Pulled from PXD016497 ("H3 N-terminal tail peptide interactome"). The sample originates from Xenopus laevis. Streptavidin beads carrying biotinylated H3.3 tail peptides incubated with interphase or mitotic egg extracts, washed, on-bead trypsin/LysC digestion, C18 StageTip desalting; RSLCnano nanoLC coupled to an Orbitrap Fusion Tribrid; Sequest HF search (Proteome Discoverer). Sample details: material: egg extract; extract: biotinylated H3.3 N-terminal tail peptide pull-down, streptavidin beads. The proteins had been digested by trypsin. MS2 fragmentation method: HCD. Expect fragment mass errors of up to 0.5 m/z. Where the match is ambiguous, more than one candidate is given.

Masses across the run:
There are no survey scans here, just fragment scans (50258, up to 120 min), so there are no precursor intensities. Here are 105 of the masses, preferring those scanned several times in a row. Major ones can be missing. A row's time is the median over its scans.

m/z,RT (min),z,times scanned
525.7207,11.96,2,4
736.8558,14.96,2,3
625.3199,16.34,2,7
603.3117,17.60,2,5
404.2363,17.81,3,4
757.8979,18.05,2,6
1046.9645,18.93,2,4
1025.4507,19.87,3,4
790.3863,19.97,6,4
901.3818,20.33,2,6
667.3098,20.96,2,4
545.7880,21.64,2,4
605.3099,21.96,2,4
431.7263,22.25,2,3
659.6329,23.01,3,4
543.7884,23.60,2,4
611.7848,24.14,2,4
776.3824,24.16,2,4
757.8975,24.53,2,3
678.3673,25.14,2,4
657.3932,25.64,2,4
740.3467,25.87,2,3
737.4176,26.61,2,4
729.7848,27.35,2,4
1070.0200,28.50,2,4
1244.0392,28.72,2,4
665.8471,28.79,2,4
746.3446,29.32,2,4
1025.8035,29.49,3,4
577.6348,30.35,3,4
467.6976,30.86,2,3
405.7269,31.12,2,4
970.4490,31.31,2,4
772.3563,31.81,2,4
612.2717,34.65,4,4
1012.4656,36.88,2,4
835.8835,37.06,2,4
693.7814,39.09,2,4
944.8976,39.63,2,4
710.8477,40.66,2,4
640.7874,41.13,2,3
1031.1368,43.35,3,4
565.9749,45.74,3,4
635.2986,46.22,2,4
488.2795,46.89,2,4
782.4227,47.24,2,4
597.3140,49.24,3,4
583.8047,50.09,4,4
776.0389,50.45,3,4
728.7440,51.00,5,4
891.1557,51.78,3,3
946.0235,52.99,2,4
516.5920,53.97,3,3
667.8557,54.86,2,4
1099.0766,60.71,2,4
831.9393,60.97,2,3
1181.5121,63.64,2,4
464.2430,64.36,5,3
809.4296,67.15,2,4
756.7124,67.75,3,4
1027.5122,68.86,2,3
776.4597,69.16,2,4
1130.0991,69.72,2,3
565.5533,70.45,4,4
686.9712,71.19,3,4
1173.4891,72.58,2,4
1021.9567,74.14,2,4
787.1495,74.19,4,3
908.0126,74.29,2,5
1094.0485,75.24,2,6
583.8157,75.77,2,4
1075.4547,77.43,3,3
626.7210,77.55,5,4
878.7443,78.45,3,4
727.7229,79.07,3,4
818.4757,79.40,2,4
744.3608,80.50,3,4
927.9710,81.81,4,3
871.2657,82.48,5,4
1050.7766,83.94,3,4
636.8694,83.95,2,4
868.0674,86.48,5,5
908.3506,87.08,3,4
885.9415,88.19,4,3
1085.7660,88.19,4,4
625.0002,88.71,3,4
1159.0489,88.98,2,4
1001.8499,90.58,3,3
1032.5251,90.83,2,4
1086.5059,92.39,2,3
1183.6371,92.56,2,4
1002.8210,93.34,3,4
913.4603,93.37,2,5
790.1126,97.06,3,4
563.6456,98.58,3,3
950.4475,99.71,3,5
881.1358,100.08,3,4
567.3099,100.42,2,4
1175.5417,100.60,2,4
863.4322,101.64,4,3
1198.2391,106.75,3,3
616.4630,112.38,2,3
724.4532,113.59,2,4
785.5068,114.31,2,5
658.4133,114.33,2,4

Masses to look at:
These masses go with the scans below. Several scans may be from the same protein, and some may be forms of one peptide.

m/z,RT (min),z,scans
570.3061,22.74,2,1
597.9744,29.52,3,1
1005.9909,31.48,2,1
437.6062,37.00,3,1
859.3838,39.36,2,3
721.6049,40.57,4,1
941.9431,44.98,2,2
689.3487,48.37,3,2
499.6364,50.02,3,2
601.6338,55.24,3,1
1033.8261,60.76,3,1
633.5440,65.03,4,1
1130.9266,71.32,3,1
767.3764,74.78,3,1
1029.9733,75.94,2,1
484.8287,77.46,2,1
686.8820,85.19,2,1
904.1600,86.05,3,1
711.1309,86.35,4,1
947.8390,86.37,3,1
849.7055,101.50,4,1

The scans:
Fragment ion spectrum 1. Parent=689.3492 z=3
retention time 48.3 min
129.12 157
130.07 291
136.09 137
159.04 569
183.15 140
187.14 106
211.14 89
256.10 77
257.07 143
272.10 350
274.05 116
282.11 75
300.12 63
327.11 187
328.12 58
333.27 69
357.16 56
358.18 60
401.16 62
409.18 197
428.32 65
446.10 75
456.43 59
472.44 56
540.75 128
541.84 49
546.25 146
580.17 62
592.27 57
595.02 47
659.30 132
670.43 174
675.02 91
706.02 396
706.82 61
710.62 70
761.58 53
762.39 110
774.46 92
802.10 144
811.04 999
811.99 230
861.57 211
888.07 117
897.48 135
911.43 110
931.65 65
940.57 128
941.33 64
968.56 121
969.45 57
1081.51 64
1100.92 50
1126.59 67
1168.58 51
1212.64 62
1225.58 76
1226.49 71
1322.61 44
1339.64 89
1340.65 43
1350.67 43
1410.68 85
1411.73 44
Fragment matches: 129.12 = y1-18, 130.07 = y1-17, 159.04 = a2, 187.14 = b2 or y2-17, 272.10 = a3, 282.11 = b3-18, 300.12 = b3, 357.16 = b4, 428.32 = y5-17, 592.27 = y13^2, 670.43 = y22^3, 762.39 = y17^2, 802.10 = b18-18^2, 811.04 = b18^2, 897.48 = y10, 1168.58 = b13
Top candidate: GEIGGEGQPGKTGPVGAQGSPGK as its M+1 isotope
Certainty: tentative, 45%
Lower-ranked matches: EGAVGPM(+15.99)GIVGPTGNLGPVGDR, speculative, 10%

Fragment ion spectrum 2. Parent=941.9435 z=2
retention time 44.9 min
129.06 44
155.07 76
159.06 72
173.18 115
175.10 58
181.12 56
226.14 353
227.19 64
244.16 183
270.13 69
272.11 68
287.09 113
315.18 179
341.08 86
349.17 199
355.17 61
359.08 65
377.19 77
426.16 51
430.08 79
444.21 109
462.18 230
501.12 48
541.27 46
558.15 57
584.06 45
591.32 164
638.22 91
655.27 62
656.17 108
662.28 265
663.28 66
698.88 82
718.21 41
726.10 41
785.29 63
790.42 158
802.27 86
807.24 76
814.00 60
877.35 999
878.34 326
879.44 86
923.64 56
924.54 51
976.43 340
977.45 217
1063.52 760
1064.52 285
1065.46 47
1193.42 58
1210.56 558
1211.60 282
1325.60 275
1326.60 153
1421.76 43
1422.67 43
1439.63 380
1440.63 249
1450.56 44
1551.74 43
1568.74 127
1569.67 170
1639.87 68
Fragment matches: 155.07 = b2-18, 173.18 = b2, 175.10 = y1, 226.14 = b3-18, 244.16 = b3, 287.09 = a4, 315.18 = b4, 349.17 = y3, 426.16 = b5-18, 444.21 = b5, 462.18 = y4, 541.27 = b6-17, 558.15 = b6, 591.32 = y5, 655.27 = b7-18, 656.17 = b7-17, 662.28 = y6, 790.42 = y7, 802.27 = b8-18, 877.35 = y8, 878.34 = y8 iso1, 976.43 = y9, 977.45 = y9 iso1, 1063.52 = y10, 1064.52 = y10 iso1, 1210.56 = y11, 1211.60 = y11 iso1, 1325.60 = y12, 1326.60 = y12 iso1, 1422.67 = y13-17, 1439.63 = y13, 1440.63 = y13 iso1, 1551.74 = y14-17, 1568.74 = y14, 1639.87 = y15
Top candidate: ATAAENDFSVSQAELSSR
Certainty: firm, 99%

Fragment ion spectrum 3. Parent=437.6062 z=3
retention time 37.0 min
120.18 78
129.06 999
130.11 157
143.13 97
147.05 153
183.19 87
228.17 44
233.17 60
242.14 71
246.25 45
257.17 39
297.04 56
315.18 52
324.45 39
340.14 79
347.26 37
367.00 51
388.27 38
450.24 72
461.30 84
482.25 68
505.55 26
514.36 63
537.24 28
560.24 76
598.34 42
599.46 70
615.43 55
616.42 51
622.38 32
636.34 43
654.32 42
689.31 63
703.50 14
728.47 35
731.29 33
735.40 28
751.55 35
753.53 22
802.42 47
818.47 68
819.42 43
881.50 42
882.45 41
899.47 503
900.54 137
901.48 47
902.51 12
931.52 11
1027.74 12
Fragment matches: 129.06 = y1-18, 143.13 = a2, 147.05 = y1, 228.17 = y2-18, 347.26 = y3, 450.24 = y8^2, 461.30 = y4, 514.36 = y9^2, 560.24 = y5, 599.46 = y11^2, 622.38 = b6, 689.31 = y6, 751.55 = b7, 802.42 = y7, 881.50 = y8-18, 899.47 = y8, 900.54 = y8 iso1
Top candidate: LGLKPLEVNTVK
Certainty: firm, 99%

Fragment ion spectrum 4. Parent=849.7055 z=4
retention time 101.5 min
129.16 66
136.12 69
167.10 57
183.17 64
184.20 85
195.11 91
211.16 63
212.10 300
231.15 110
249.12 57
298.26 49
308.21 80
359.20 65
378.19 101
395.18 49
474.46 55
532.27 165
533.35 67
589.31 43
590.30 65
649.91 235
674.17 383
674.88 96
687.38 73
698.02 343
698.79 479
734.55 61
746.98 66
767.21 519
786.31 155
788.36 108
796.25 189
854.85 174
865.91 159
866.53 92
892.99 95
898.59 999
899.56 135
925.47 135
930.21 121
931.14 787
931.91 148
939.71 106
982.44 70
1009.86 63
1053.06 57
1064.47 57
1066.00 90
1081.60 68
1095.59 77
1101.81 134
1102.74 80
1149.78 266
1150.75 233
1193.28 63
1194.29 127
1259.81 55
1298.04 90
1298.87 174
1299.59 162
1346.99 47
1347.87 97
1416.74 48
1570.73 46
Fragment matches: 136.12 = immonium Y, 231.15 = b2-18, 249.12 = b2, 378.19 = b3-18, 532.27 = y4, 533.35 = y4 iso1, 589.31 = b5-18, 590.30 = b5-17, 687.38 = b6-17, 734.55 = y20^3, 767.21 = y21^3, 786.31 = y14^2, 788.36 = y6 or b15^2, 854.85 = y15^2, 865.91 = y24^3, 898.59 = b8 or y25^3, 939.71 = y17^2, 1053.06 = y19^2, 1081.60 = b10-17, 1095.59 = y9, 1149.78 = y21^2, 1193.28 = y22^2, 1298.04 = y24^2, 1299.59 = y11, 1346.99 = y25^2, 1570.73 = y14
Top candidate: FTFPNPPPLSPPILGLHGVDFGYSGQKPLFR
Certainty: firm, 99%

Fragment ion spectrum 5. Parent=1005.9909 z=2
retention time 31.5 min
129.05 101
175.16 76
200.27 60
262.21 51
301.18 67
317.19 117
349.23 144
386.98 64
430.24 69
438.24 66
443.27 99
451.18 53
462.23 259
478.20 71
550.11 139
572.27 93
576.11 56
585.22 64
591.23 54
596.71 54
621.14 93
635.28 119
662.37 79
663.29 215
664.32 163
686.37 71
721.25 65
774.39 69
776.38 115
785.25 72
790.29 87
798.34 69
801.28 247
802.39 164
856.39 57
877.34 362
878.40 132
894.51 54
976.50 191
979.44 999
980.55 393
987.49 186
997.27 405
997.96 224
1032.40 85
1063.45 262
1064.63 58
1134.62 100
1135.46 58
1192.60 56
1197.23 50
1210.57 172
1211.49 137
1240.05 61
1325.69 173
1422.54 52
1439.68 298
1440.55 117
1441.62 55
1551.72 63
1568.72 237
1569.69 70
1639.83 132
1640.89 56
Compared with scan 2, this peptide measures about 128.09 Da heavier. Shared peaks include scan 2's y8, y9, y10, y11, y12, y13, y14 and y15. Moved by the same mass: scan 2's b2 to 301.18 (b3 here), b4 to 443.27 (b5 here), b5 to 572.27 (b6 here), b6 to 686.37 (b7 here).
Fragment matches: 175.16 = y1, 200.27 = b2, 262.21 = y2, 301.18 = b3, 349.23 = y3, 443.27 = b5, 462.23 = y4, 572.27 = b6, 591.23 = y5, 662.37 = y6, 663.29 = y12^2, 686.37 = b7, 790.29 = y7, 801.28 = b8, 802.39 = b8 iso1, 856.39 = y16^2, 877.34 = y8, 878.40 = y8 iso1, 976.50 = y9, 997.27 = prec-18^2, 997.96 = prec-17^2, 1063.45 = y10, 1064.63 = y10 iso1, 1134.62 = b11, 1135.46 = b11 iso1, 1192.60 = y11-18, 1210.57 = y11, 1211.49 = y11 iso1, 1325.69 = y12, 1439.68 = y13, 1440.55 = y13 iso1, 1551.72 = y14-17, 1568.72 = y14, 1569.69 = y14 iso1, 1639.83 = y15, 1640.89 = y15 iso1
Top candidate: KATAAENDFSVSQAELSSR
Certainty: firm, 99%

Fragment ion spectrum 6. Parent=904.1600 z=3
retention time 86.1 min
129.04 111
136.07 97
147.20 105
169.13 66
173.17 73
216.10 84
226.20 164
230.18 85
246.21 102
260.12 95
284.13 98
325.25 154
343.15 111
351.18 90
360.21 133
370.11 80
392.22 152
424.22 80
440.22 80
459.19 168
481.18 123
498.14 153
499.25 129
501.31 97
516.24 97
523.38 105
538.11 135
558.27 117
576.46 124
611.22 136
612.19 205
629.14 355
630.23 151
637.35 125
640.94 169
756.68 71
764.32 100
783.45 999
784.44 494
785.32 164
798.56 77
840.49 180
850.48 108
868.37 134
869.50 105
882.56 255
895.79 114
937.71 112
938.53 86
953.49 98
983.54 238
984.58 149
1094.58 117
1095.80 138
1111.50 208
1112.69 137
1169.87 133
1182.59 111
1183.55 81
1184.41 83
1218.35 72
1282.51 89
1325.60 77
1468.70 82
Fragment matches: 129.04 = y1-18, 147.20 = y1, 230.18 = b2 or y4^2, 246.21 = y2, 284.13 = b3-17, 343.15 = y3-17, 360.21 = y3, 370.11 = b4-18, 392.22 = y7^2, 459.19 = y4, 498.14 = b5-18, 516.24 = b5, 558.27 = y5, 611.22 = b6-18, 612.19 = b6-17, 629.14 = b6, 630.23 = b6 iso1, 640.94 = b13-18^2, 783.45 = y7, 784.44 = y7 iso1, 850.48 = b9-18, 868.37 = b9, 882.56 = y8, 983.54 = y9, 984.58 = y9 iso1, 1094.58 = y10-17, 1111.50 = y10, 1112.69 = y10 iso1, 1282.51 = b25^2 or y25-18^2, 1325.60 = y12, 1468.70 = b15-18
Top candidate: QTASQIPAASLTESTLQTVPQVVNVK
Certainty: firm, 99%

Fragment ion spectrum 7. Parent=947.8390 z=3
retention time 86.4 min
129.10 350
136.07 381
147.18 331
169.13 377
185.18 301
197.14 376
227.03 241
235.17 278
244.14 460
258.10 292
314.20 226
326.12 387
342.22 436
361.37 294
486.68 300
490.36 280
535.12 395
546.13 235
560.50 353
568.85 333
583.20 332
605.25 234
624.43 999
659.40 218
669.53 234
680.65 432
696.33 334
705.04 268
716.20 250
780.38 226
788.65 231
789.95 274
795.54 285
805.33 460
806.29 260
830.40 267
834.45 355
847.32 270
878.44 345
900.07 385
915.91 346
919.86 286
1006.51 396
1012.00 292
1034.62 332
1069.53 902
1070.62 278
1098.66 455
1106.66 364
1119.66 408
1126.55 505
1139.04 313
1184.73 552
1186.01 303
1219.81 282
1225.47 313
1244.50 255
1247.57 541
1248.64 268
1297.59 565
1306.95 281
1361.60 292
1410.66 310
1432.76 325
Fragment matches: 129.10 = y1-18, 147.18 = y1, 560.50 = b9^2, 605.25 = a5, 624.43 = b10^2, 716.20 = b12^2, 780.38 = b6, 1006.51 = b8, 1069.53 = y10, 1070.62 = y10 iso1, 1119.66 = b9, 1184.73 = y11, 1219.81 = b21-18^2, 1247.57 = b10, 1248.64 = b10 iso1, 1297.59 = y12, 1410.66 = y13
Top candidate: AFREEFPELQIAILDPEELKSPAAK
Certainty: good, 90%

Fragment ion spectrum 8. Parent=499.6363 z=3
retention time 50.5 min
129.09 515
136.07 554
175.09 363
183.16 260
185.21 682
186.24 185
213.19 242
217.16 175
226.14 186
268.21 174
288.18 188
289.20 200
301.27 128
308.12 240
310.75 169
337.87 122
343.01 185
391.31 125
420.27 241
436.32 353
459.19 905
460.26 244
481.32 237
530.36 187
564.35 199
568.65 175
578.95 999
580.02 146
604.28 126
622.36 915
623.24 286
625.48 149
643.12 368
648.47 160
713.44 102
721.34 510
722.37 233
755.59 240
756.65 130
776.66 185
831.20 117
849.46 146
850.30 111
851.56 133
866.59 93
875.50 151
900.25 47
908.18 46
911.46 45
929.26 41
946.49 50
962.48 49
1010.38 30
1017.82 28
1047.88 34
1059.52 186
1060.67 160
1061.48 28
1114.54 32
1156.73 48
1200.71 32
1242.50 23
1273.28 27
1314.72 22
Fragment matches: 136.07 = immonium Y, 175.09 = y1, 185.21 = a2, 213.19 = b2, 268.21 = b5^2, 289.20 = y3, 420.27 = b4-18, 459.19 = y5, 460.26 = y5 iso1, 530.36 = y10^2, 578.95 = y11^2, 604.28 = y6-18, 622.36 = y6, 623.24 = y6 iso1, 643.12 = y12^2, 648.47 = b6, 721.34 = y7, 722.37 = y7 iso1, 776.66 = b7, 849.46 = y8, 875.50 = b8, 962.48 = y9, 1059.52 = y10, 1156.73 = y11
Top candidate: LVKPPIQVYGLGGR
Certainty: firm, 99%

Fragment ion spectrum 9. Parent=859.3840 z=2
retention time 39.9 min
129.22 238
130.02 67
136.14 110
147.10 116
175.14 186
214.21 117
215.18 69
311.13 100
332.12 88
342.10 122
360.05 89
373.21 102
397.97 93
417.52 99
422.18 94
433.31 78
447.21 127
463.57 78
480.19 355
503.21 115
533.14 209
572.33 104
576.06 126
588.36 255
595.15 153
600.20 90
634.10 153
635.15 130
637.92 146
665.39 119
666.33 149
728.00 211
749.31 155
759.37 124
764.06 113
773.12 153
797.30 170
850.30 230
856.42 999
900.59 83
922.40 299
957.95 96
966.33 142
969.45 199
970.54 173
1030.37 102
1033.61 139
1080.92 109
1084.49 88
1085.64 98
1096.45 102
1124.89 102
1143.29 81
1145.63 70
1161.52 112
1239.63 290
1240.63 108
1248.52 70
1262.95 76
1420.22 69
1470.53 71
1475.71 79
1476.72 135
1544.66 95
Fragment matches: 147.10 = y1, 360.05 = y3-17, 533.14 = b4, 634.10 = b5, 749.31 = b6, 759.37 = y6, 850.30 = prec-18^2, 856.42 = y7, 969.45 = y8, 1084.49 = y9, 1470.53 = b12, 1544.66 = y13
Top candidate: (+42.01)-MEDDTDLPPERETK
Certainty: firm, 99%

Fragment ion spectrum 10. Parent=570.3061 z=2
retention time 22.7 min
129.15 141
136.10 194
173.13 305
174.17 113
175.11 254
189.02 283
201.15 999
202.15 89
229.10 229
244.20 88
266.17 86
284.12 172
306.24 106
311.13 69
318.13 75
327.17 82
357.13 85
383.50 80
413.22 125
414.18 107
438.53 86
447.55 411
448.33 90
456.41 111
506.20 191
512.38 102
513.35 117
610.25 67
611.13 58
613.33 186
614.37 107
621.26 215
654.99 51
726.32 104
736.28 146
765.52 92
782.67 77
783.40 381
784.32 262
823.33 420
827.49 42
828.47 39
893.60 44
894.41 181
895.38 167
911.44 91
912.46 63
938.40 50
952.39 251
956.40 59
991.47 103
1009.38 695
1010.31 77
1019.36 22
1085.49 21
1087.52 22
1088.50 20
Fragment matches: 129.15 = y1-18, 201.15 = a2, 229.10 = b2, 266.17 = y2-18, 284.12 = y2, 357.13 = b3, 413.22 = y3, 414.18 = b4, 456.41 = y8^2, 512.38 = y4, 610.25 = b6-18, 613.33 = y5, 726.32 = y6, 783.40 = y7, 893.60 = y8-18, 911.44 = y8, 912.46 = y8 iso1
Top candidate: DLQGLTVEHK
Certainty: firm, 99%

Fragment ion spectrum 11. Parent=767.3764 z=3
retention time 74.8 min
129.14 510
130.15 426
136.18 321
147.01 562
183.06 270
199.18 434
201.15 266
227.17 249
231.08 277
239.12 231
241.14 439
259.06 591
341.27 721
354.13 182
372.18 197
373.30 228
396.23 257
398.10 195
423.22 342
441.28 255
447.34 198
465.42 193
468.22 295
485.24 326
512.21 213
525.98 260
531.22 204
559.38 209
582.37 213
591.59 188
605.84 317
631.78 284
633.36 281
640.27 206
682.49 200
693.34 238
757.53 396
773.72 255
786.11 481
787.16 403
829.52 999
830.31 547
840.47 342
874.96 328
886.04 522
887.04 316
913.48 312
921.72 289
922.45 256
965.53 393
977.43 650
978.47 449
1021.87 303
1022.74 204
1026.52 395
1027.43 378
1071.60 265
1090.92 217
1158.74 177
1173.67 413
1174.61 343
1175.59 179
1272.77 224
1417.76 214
Fragment matches: 129.14 = y1-18, 136.18 = immonium Y, 147.01 = y1, 231.08 = a2, 241.14 = b2-18, 259.06 = b2, 354.13 = b3-18, 372.18 = b3, 441.28 = b4-18, 485.24 = y7^2, 512.21 = b5-18 or y4-18, 693.34 = y5, 757.53 = y12^2, 786.11 = y13^2, 829.52 = y14^2, 840.47 = y6, 886.04 = y15^2 or b16^2, 921.72 = y16^2, 1021.87 = y18^2, 1026.52 = y8, 1173.67 = y9, 1174.61 = y9 iso1
Top candidate: EELSAISGPNEFGEFYNRLK
Certainty: firm, 99%

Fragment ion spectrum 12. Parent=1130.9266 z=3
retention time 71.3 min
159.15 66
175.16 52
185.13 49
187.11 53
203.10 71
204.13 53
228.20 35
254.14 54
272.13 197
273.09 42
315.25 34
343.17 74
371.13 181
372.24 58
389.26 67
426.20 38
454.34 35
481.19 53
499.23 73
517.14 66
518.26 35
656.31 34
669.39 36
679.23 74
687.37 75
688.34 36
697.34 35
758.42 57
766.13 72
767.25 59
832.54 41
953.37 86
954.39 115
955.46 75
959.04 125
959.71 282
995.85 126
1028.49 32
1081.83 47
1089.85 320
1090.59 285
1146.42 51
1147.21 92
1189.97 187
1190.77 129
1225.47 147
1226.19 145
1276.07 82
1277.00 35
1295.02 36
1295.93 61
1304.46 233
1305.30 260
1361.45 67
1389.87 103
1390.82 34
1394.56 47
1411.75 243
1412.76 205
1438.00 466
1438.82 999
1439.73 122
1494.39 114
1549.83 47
Fragment matches: 185.13 = b2-18, 203.10 = b2, 272.13 = b3-18, 371.13 = b4-18, 372.24 = b4-18 iso1, 389.26 = b4, 499.23 = b5-18, 517.14 = b5, 669.39 = y6-18, 687.37 = y6, 688.34 = y6 iso1, 758.42 = y7, 954.39 = y9, 955.46 = y9 iso1, 1089.85 = y21^2, 1146.42 = y22^2, 1189.97 = y23^2, 1225.47 = y24^2, 1276.07 = y25^2, 1304.46 = y26^2, 1411.75 = y14, 1412.76 = y14 iso1, 1438.00 = y29^2
Top candidate: TTSVQPGLGTASLPFQSGLHPATSTPVAPSQSIR
Certainty: good, 90%

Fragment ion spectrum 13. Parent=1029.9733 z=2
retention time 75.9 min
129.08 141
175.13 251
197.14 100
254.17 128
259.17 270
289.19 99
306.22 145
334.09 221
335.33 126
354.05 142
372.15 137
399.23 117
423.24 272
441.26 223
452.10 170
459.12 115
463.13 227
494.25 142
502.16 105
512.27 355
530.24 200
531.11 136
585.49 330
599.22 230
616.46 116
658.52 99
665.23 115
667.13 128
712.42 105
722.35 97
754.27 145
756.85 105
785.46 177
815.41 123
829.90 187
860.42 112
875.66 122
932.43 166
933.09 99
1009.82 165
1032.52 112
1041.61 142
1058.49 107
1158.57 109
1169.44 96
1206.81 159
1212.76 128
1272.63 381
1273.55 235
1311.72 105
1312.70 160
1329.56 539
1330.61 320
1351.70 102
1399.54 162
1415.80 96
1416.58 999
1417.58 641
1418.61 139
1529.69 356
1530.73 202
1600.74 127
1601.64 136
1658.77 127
Against scan 11, this peptide measures about 241.18 Da lighter. The peaks in common include that scan's b2 and b3. Moved by the same mass, divided by the ion's charge: that scan's y5 to 452.10 (y3 here), y6 to 599.22 (y4 here), y8 to 785.46 (y6 here), y9 to 932.43 (y7 here), y13^2 to 665.23 (y11^2 here).
Fragment matches: 175.13 = y1, 259.17 = b2, 289.19 = y2, 372.15 = b3, 441.26 = b4-18, 452.10 = y3, 459.12 = b4, 502.16 = a5, 512.27 = b5-18, 530.24 = b5, 599.22 = y4, 665.23 = y11^2, 712.42 = b7-18, 785.46 = y6, 932.43 = y7, 1272.63 = y10, 1273.55 = y10 iso1, 1329.56 = y11, 1330.61 = y11 iso1, 1399.54 = y12-17, 1416.58 = y12, 1417.58 = y12 iso1, 1529.69 = y13, 1530.73 = y13 iso1, 1600.74 = y14, 1601.64 = y14 iso1
Top candidate: EELSAISGPNEFGEFYNR
Certainty: firm, 99%

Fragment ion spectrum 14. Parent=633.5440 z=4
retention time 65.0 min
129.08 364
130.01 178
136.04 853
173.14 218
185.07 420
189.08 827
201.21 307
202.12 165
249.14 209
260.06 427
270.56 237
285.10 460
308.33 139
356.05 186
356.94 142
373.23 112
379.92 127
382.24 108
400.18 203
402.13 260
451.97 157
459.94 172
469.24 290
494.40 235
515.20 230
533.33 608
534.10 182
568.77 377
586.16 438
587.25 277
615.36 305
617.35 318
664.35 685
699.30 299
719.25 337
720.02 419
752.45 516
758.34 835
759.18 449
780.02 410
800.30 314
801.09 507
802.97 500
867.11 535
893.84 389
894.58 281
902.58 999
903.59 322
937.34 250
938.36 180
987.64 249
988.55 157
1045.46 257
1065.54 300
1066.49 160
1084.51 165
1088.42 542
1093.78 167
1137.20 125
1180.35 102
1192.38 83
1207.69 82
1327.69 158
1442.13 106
Fragment matches: 136.04 = immonium Y, 189.08 = b2, 260.06 = b3, 285.10 = y2, 308.33 = b7^2, 400.18 = y3, 469.24 = y8^2, 533.33 = y9^2, 586.16 = y5, 615.36 = b7, 664.35 = y11^2, 699.30 = y6, 758.34 = y20^3, 800.30 = y7, 867.11 = y14^2, 902.58 = y15^2, 937.34 = y8, 938.36 = y8 iso1, 987.64 = y17^2, 1065.54 = y9, 1088.42 = y19^2, 1180.35 = y10, 1327.69 = y11
Top candidate: MGAPSNGLAEYLFDKHTLGEDHE
Certainty: firm, 99%

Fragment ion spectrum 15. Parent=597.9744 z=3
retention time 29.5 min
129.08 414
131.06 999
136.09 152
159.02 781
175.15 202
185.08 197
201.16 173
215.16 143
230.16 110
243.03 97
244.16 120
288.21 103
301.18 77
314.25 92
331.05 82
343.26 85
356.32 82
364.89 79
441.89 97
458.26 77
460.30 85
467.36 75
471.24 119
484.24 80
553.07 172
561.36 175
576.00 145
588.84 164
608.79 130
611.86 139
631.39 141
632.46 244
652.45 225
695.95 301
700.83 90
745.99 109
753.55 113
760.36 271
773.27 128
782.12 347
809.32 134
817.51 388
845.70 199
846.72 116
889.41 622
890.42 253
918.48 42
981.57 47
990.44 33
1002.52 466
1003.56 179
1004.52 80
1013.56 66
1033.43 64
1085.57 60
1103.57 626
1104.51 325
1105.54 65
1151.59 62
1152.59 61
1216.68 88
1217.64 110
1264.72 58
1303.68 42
Fragment matches: 131.06 = a2, 159.02 = b2, 175.15 = y1, 230.16 = b3, 288.21 = y2, 608.79 = y10^2, 631.39 = y5, 652.45 = y11^2, 695.95 = y12^2, 753.55 = y13^2, 760.36 = y6, 782.12 = y14^2, 809.32 = b16^2, 817.51 = y15^2, 889.41 = y7, 890.42 = y7 iso1, 1002.52 = y8, 1003.56 = y8 iso1, 1085.57 = y9-18, 1103.57 = y9, 1104.51 = y9 iso1, 1216.68 = y10, 1303.68 = y11
Top candidate: SAAGDSSLTIEETNKLR
Certainty: firm, 99%

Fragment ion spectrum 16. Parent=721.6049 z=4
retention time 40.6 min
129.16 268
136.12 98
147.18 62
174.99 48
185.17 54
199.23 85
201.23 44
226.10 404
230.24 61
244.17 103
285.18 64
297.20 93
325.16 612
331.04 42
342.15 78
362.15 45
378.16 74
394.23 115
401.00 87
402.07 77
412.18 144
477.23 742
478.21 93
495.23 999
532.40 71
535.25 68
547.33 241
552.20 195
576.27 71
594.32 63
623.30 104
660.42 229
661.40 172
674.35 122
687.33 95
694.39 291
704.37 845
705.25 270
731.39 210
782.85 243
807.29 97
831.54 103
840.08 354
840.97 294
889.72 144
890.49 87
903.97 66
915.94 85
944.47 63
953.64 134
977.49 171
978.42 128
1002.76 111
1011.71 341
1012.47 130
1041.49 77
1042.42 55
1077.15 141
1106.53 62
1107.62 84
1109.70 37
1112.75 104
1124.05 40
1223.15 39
Fragment matches: 129.16 = y1-18, 136.12 = immonium Y, 147.18 = y1, 226.10 = y2-18, 244.17 = y2, 285.18 = b2, 547.33 = y4, 660.42 = y5, 674.35 = b5, 731.39 = y6, 782.85 = b12^2, 840.08 = b13^2, 889.72 = b14^2, 977.49 = y8, 978.42 = y8 iso1, 1011.71 = b16^2, 1041.49 = y17^2, 1077.15 = b17^2, 1106.53 = y9, 1112.75 = b18^2
Top candidate: KRPEYKPYDEEENVEDMAIFRPK
Certainty: firm, 99%

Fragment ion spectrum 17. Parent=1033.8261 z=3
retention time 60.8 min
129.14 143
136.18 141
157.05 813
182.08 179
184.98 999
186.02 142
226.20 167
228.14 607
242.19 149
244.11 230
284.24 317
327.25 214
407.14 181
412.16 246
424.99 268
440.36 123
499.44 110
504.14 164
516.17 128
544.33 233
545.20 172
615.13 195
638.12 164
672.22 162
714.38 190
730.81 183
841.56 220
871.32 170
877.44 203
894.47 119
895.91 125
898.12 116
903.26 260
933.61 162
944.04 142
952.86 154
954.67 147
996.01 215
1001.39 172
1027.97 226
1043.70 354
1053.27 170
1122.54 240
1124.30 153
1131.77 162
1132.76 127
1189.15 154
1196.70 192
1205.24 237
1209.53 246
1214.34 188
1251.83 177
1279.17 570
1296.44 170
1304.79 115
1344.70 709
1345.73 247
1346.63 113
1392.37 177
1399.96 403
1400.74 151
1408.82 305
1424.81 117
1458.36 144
Fragment matches: 136.18 = immonium Y, 157.05 = a2, 182.08 = y1, 184.98 = b2, 284.24 = b3, 407.14 = y3-18, 412.16 = b4, 424.99 = y3, 672.22 = b6, 841.56 = y14^2, 898.12 = y15^2, 1027.97 = prec-18^3, 1043.70 = y17^2, 1209.53 = y10, 1214.34 = y20^2, 1279.17 = y21^2, 1296.44 = y11, 1344.70 = y22^2, 1408.82 = y23^2, 1458.36 = y24^2
Top candidate: AIVQMENEVYQLKEQSGENKENIQDY
Certainty: firm, 99%

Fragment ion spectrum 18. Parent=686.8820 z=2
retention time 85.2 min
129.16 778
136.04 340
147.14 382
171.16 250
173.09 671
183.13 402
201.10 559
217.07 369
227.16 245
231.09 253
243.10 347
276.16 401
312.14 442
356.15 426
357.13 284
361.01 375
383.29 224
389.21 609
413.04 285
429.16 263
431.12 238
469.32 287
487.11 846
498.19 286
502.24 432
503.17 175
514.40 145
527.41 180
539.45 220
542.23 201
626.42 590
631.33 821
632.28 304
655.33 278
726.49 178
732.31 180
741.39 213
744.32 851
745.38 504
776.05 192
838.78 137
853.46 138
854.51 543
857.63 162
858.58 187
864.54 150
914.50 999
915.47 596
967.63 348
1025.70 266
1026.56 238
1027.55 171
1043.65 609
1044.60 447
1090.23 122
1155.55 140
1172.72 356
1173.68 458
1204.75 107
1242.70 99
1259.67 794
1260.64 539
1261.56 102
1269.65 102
Fragment matches: 129.16 = y1-18, 147.14 = y1, 173.09 = a2, 183.13 = b2-18, 201.10 = b2, 276.16 = y2, 312.14 = b3-18, 389.21 = y3, 429.16 = y7^2, 431.12 = a4, 498.19 = b5-18, 502.24 = y4, 503.17 = y4 iso1, 631.33 = y5, 632.28 = y5 iso1, 726.49 = y6-18, 744.32 = y6, 745.38 = y6 iso1, 853.46 = b8-18, 857.63 = y7, 914.50 = y8, 915.47 = y8 iso1, 1043.65 = y9, 1044.60 = y9 iso1, 1155.55 = y10-17, 1172.72 = y10, 1242.70 = y11-17, 1259.67 = y11, 1260.64 = y11 iso1
Top candidate: LSEEGLIEILEK
Certainty: firm, 99%

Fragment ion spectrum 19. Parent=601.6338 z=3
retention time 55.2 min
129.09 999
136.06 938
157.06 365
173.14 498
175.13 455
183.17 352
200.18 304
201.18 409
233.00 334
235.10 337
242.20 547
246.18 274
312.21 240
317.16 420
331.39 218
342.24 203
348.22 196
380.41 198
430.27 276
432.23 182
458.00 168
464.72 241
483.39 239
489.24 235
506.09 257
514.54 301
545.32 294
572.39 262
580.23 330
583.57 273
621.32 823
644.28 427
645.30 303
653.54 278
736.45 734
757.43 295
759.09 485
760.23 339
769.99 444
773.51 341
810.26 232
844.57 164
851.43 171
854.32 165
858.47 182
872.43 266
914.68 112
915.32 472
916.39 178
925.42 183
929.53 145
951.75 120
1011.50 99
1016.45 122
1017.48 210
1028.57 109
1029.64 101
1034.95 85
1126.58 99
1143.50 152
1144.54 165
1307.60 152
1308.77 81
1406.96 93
Fragment matches: 129.09 = a2, 136.06 = immonium Y, 157.06 = b2, 175.13 = y1, 242.20 = a3, 380.41 = y7^2, 432.23 = y4-18, 458.00 = y9^2, 514.54 = y10^2, 572.39 = y11^2, 580.23 = b11^2, 644.28 = y6, 757.43 = b7-18, 858.47 = y8, 915.32 = y9, 916.39 = y9 iso1, 1028.57 = y10, 1143.50 = y11
Top candidate: GVIQVYDLGVDGHGMSR
Certainty: firm, 99%

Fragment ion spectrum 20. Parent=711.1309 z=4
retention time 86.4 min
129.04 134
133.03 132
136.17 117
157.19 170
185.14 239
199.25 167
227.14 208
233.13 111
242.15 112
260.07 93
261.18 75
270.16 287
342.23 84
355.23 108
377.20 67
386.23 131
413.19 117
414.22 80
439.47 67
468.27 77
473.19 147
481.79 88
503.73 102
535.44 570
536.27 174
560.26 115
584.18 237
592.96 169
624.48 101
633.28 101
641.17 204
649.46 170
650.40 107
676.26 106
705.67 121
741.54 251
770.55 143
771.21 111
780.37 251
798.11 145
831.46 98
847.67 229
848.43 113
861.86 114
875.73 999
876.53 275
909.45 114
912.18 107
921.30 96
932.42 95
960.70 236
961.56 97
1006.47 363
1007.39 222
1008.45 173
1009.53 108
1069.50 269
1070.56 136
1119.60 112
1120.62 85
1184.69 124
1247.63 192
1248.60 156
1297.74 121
Same neutral mass as scan 7, at another charge and at about the same time. Recurring here: that scan's b8, b9, b9^2, b10, b10^2, y10, y11 and y12.
Fragment matches: 386.23 = y4, 439.47 = b7^2, 473.19 = y5, 503.73 = b8^2, 535.44 = y10^2, 560.26 = b9^2, 592.96 = y11^2, 624.48 = b10^2, 633.28 = b5, 649.46 = y12^2, 741.54 = y14^2, 780.37 = b6, 798.11 = y15^2, 861.86 = y16^2, 875.73 = b23^3, 1006.47 = b8, 1007.39 = b8 iso1, 1069.50 = y10, 1070.56 = y10 iso1, 1119.60 = b9, 1120.62 = b9 iso1, 1184.69 = y11, 1247.63 = b10, 1248.60 = b10 iso1, 1297.74 = y12
Top candidate: AFREEFPELQIAILDPEELKSPAAK
Certainty: firm, 99%

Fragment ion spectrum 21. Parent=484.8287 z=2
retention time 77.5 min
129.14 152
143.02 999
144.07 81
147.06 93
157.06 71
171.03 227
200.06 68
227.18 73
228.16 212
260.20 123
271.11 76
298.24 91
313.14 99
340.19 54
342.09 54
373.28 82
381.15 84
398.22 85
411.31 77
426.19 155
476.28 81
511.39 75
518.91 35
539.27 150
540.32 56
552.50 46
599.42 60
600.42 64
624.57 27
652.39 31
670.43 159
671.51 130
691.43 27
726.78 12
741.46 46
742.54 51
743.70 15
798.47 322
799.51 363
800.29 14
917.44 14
Fragment matches: 129.14 = y1-18, 143.02 = a2, 147.06 = y1, 171.03 = b2, 200.06 = a3, 228.16 = b3, 260.20 = y2, 271.11 = a4, 342.09 = a5, 373.28 = y3, 599.42 = y5, 652.39 = y6-18, 670.43 = y6, 691.43 = b8-18, 741.46 = y7, 798.47 = y8
Top candidate: GLGAALLLLK
Certainty: firm, 99%

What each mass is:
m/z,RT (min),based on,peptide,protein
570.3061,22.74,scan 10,DLQGLTVEHK,sart1.S
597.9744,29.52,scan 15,SAAGDSSLTIEETNKLR,sart1.S
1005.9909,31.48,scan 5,KATAAENDFSVSQAELSSR,abcf1.L
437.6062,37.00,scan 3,LGLKPLEVNTVK,sart1.S
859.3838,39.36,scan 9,(+42.01)-MEDDTDLPPERETK,nup214.L
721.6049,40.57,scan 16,KRPEYKPYDEEENVEDMAIFRPK,sart1.S
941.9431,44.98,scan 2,ATAAENDFSVSQAELSSR,abcf1.L
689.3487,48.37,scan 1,GEIGGEGQPGKTGPVGAQGSPGK as its M+1 isotope (only a guess),-
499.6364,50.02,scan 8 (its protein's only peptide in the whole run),LVKPPIQVYGLGGR,"ATP synthase peripheral stalk subunit OSCP, mitochondrial (Q66KR0) (rests on one peptide)"
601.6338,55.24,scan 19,GVIQVYDLGVDGHGMSR,nup155.L
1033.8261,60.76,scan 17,AIVQMENEVYQLKEQSGENKENIQDY,bcas2.L
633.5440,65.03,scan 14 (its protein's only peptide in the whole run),MGAPSNGLAEYLFDKHTLGEDHE,"Ferritin heavy chain, oocyte isoform (Q7SXA6) (rests on one peptide)"
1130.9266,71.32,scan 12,TTSVQPGLGTASLPFQSGLHPATSTPVAPSQSIR,nup214.L
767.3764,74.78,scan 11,EELSAISGPNEFGEFYNRLK,sf3a3.S
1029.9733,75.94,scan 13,EELSAISGPNEFGEFYNR,sf3a3.S
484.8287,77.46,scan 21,GLGAALLLLK,sart1.S
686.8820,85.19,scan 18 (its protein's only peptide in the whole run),LSEEGLIEILEK,pdcd5.L (rests on one peptide)
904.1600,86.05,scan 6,QTASQIPAASLTESTLQTVPQVVNVK,nup214.L
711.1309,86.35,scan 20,AFREEFPELQIAILDPEELKSPAAK,pbdc1.S
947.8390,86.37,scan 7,AFREEFPELQIAILDPEELKSPAAK,pbdc1.S
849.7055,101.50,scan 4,FTFPNPPPLSPPILGLHGVDFGYSGQKPLFR,abcf1.L

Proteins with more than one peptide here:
- Scans 2, 4 and 5: 3 peptides of ATP-binding cassette sub-family F member 1 (abcf1.L, Q66J73). These scans cover residues 317-335 and 653-683 of its 888 residues.
- Scans 3, 10, 15, 16 and 21: 5 peptides of MGC53679 protein (sart1.S, Q7ZYC1). These scans cover residues 86-102, 105-116, 226-235, 283-305 and 602-611 of its 765 residues.
- Scans 6, 9 and 12: 3 peptides of Nuclear pore complex protein Nup214 (nup214.L, Q9PVZ2). These scans cover residues 1-14, 1029-1062 and 1099-1124 of its 2037 residues.
- Scans 11 and 13: 2 peptides of LOC495359 protein (sf3a3.S, Q5U561). These scans cover residues 70-89 of its 501 residues.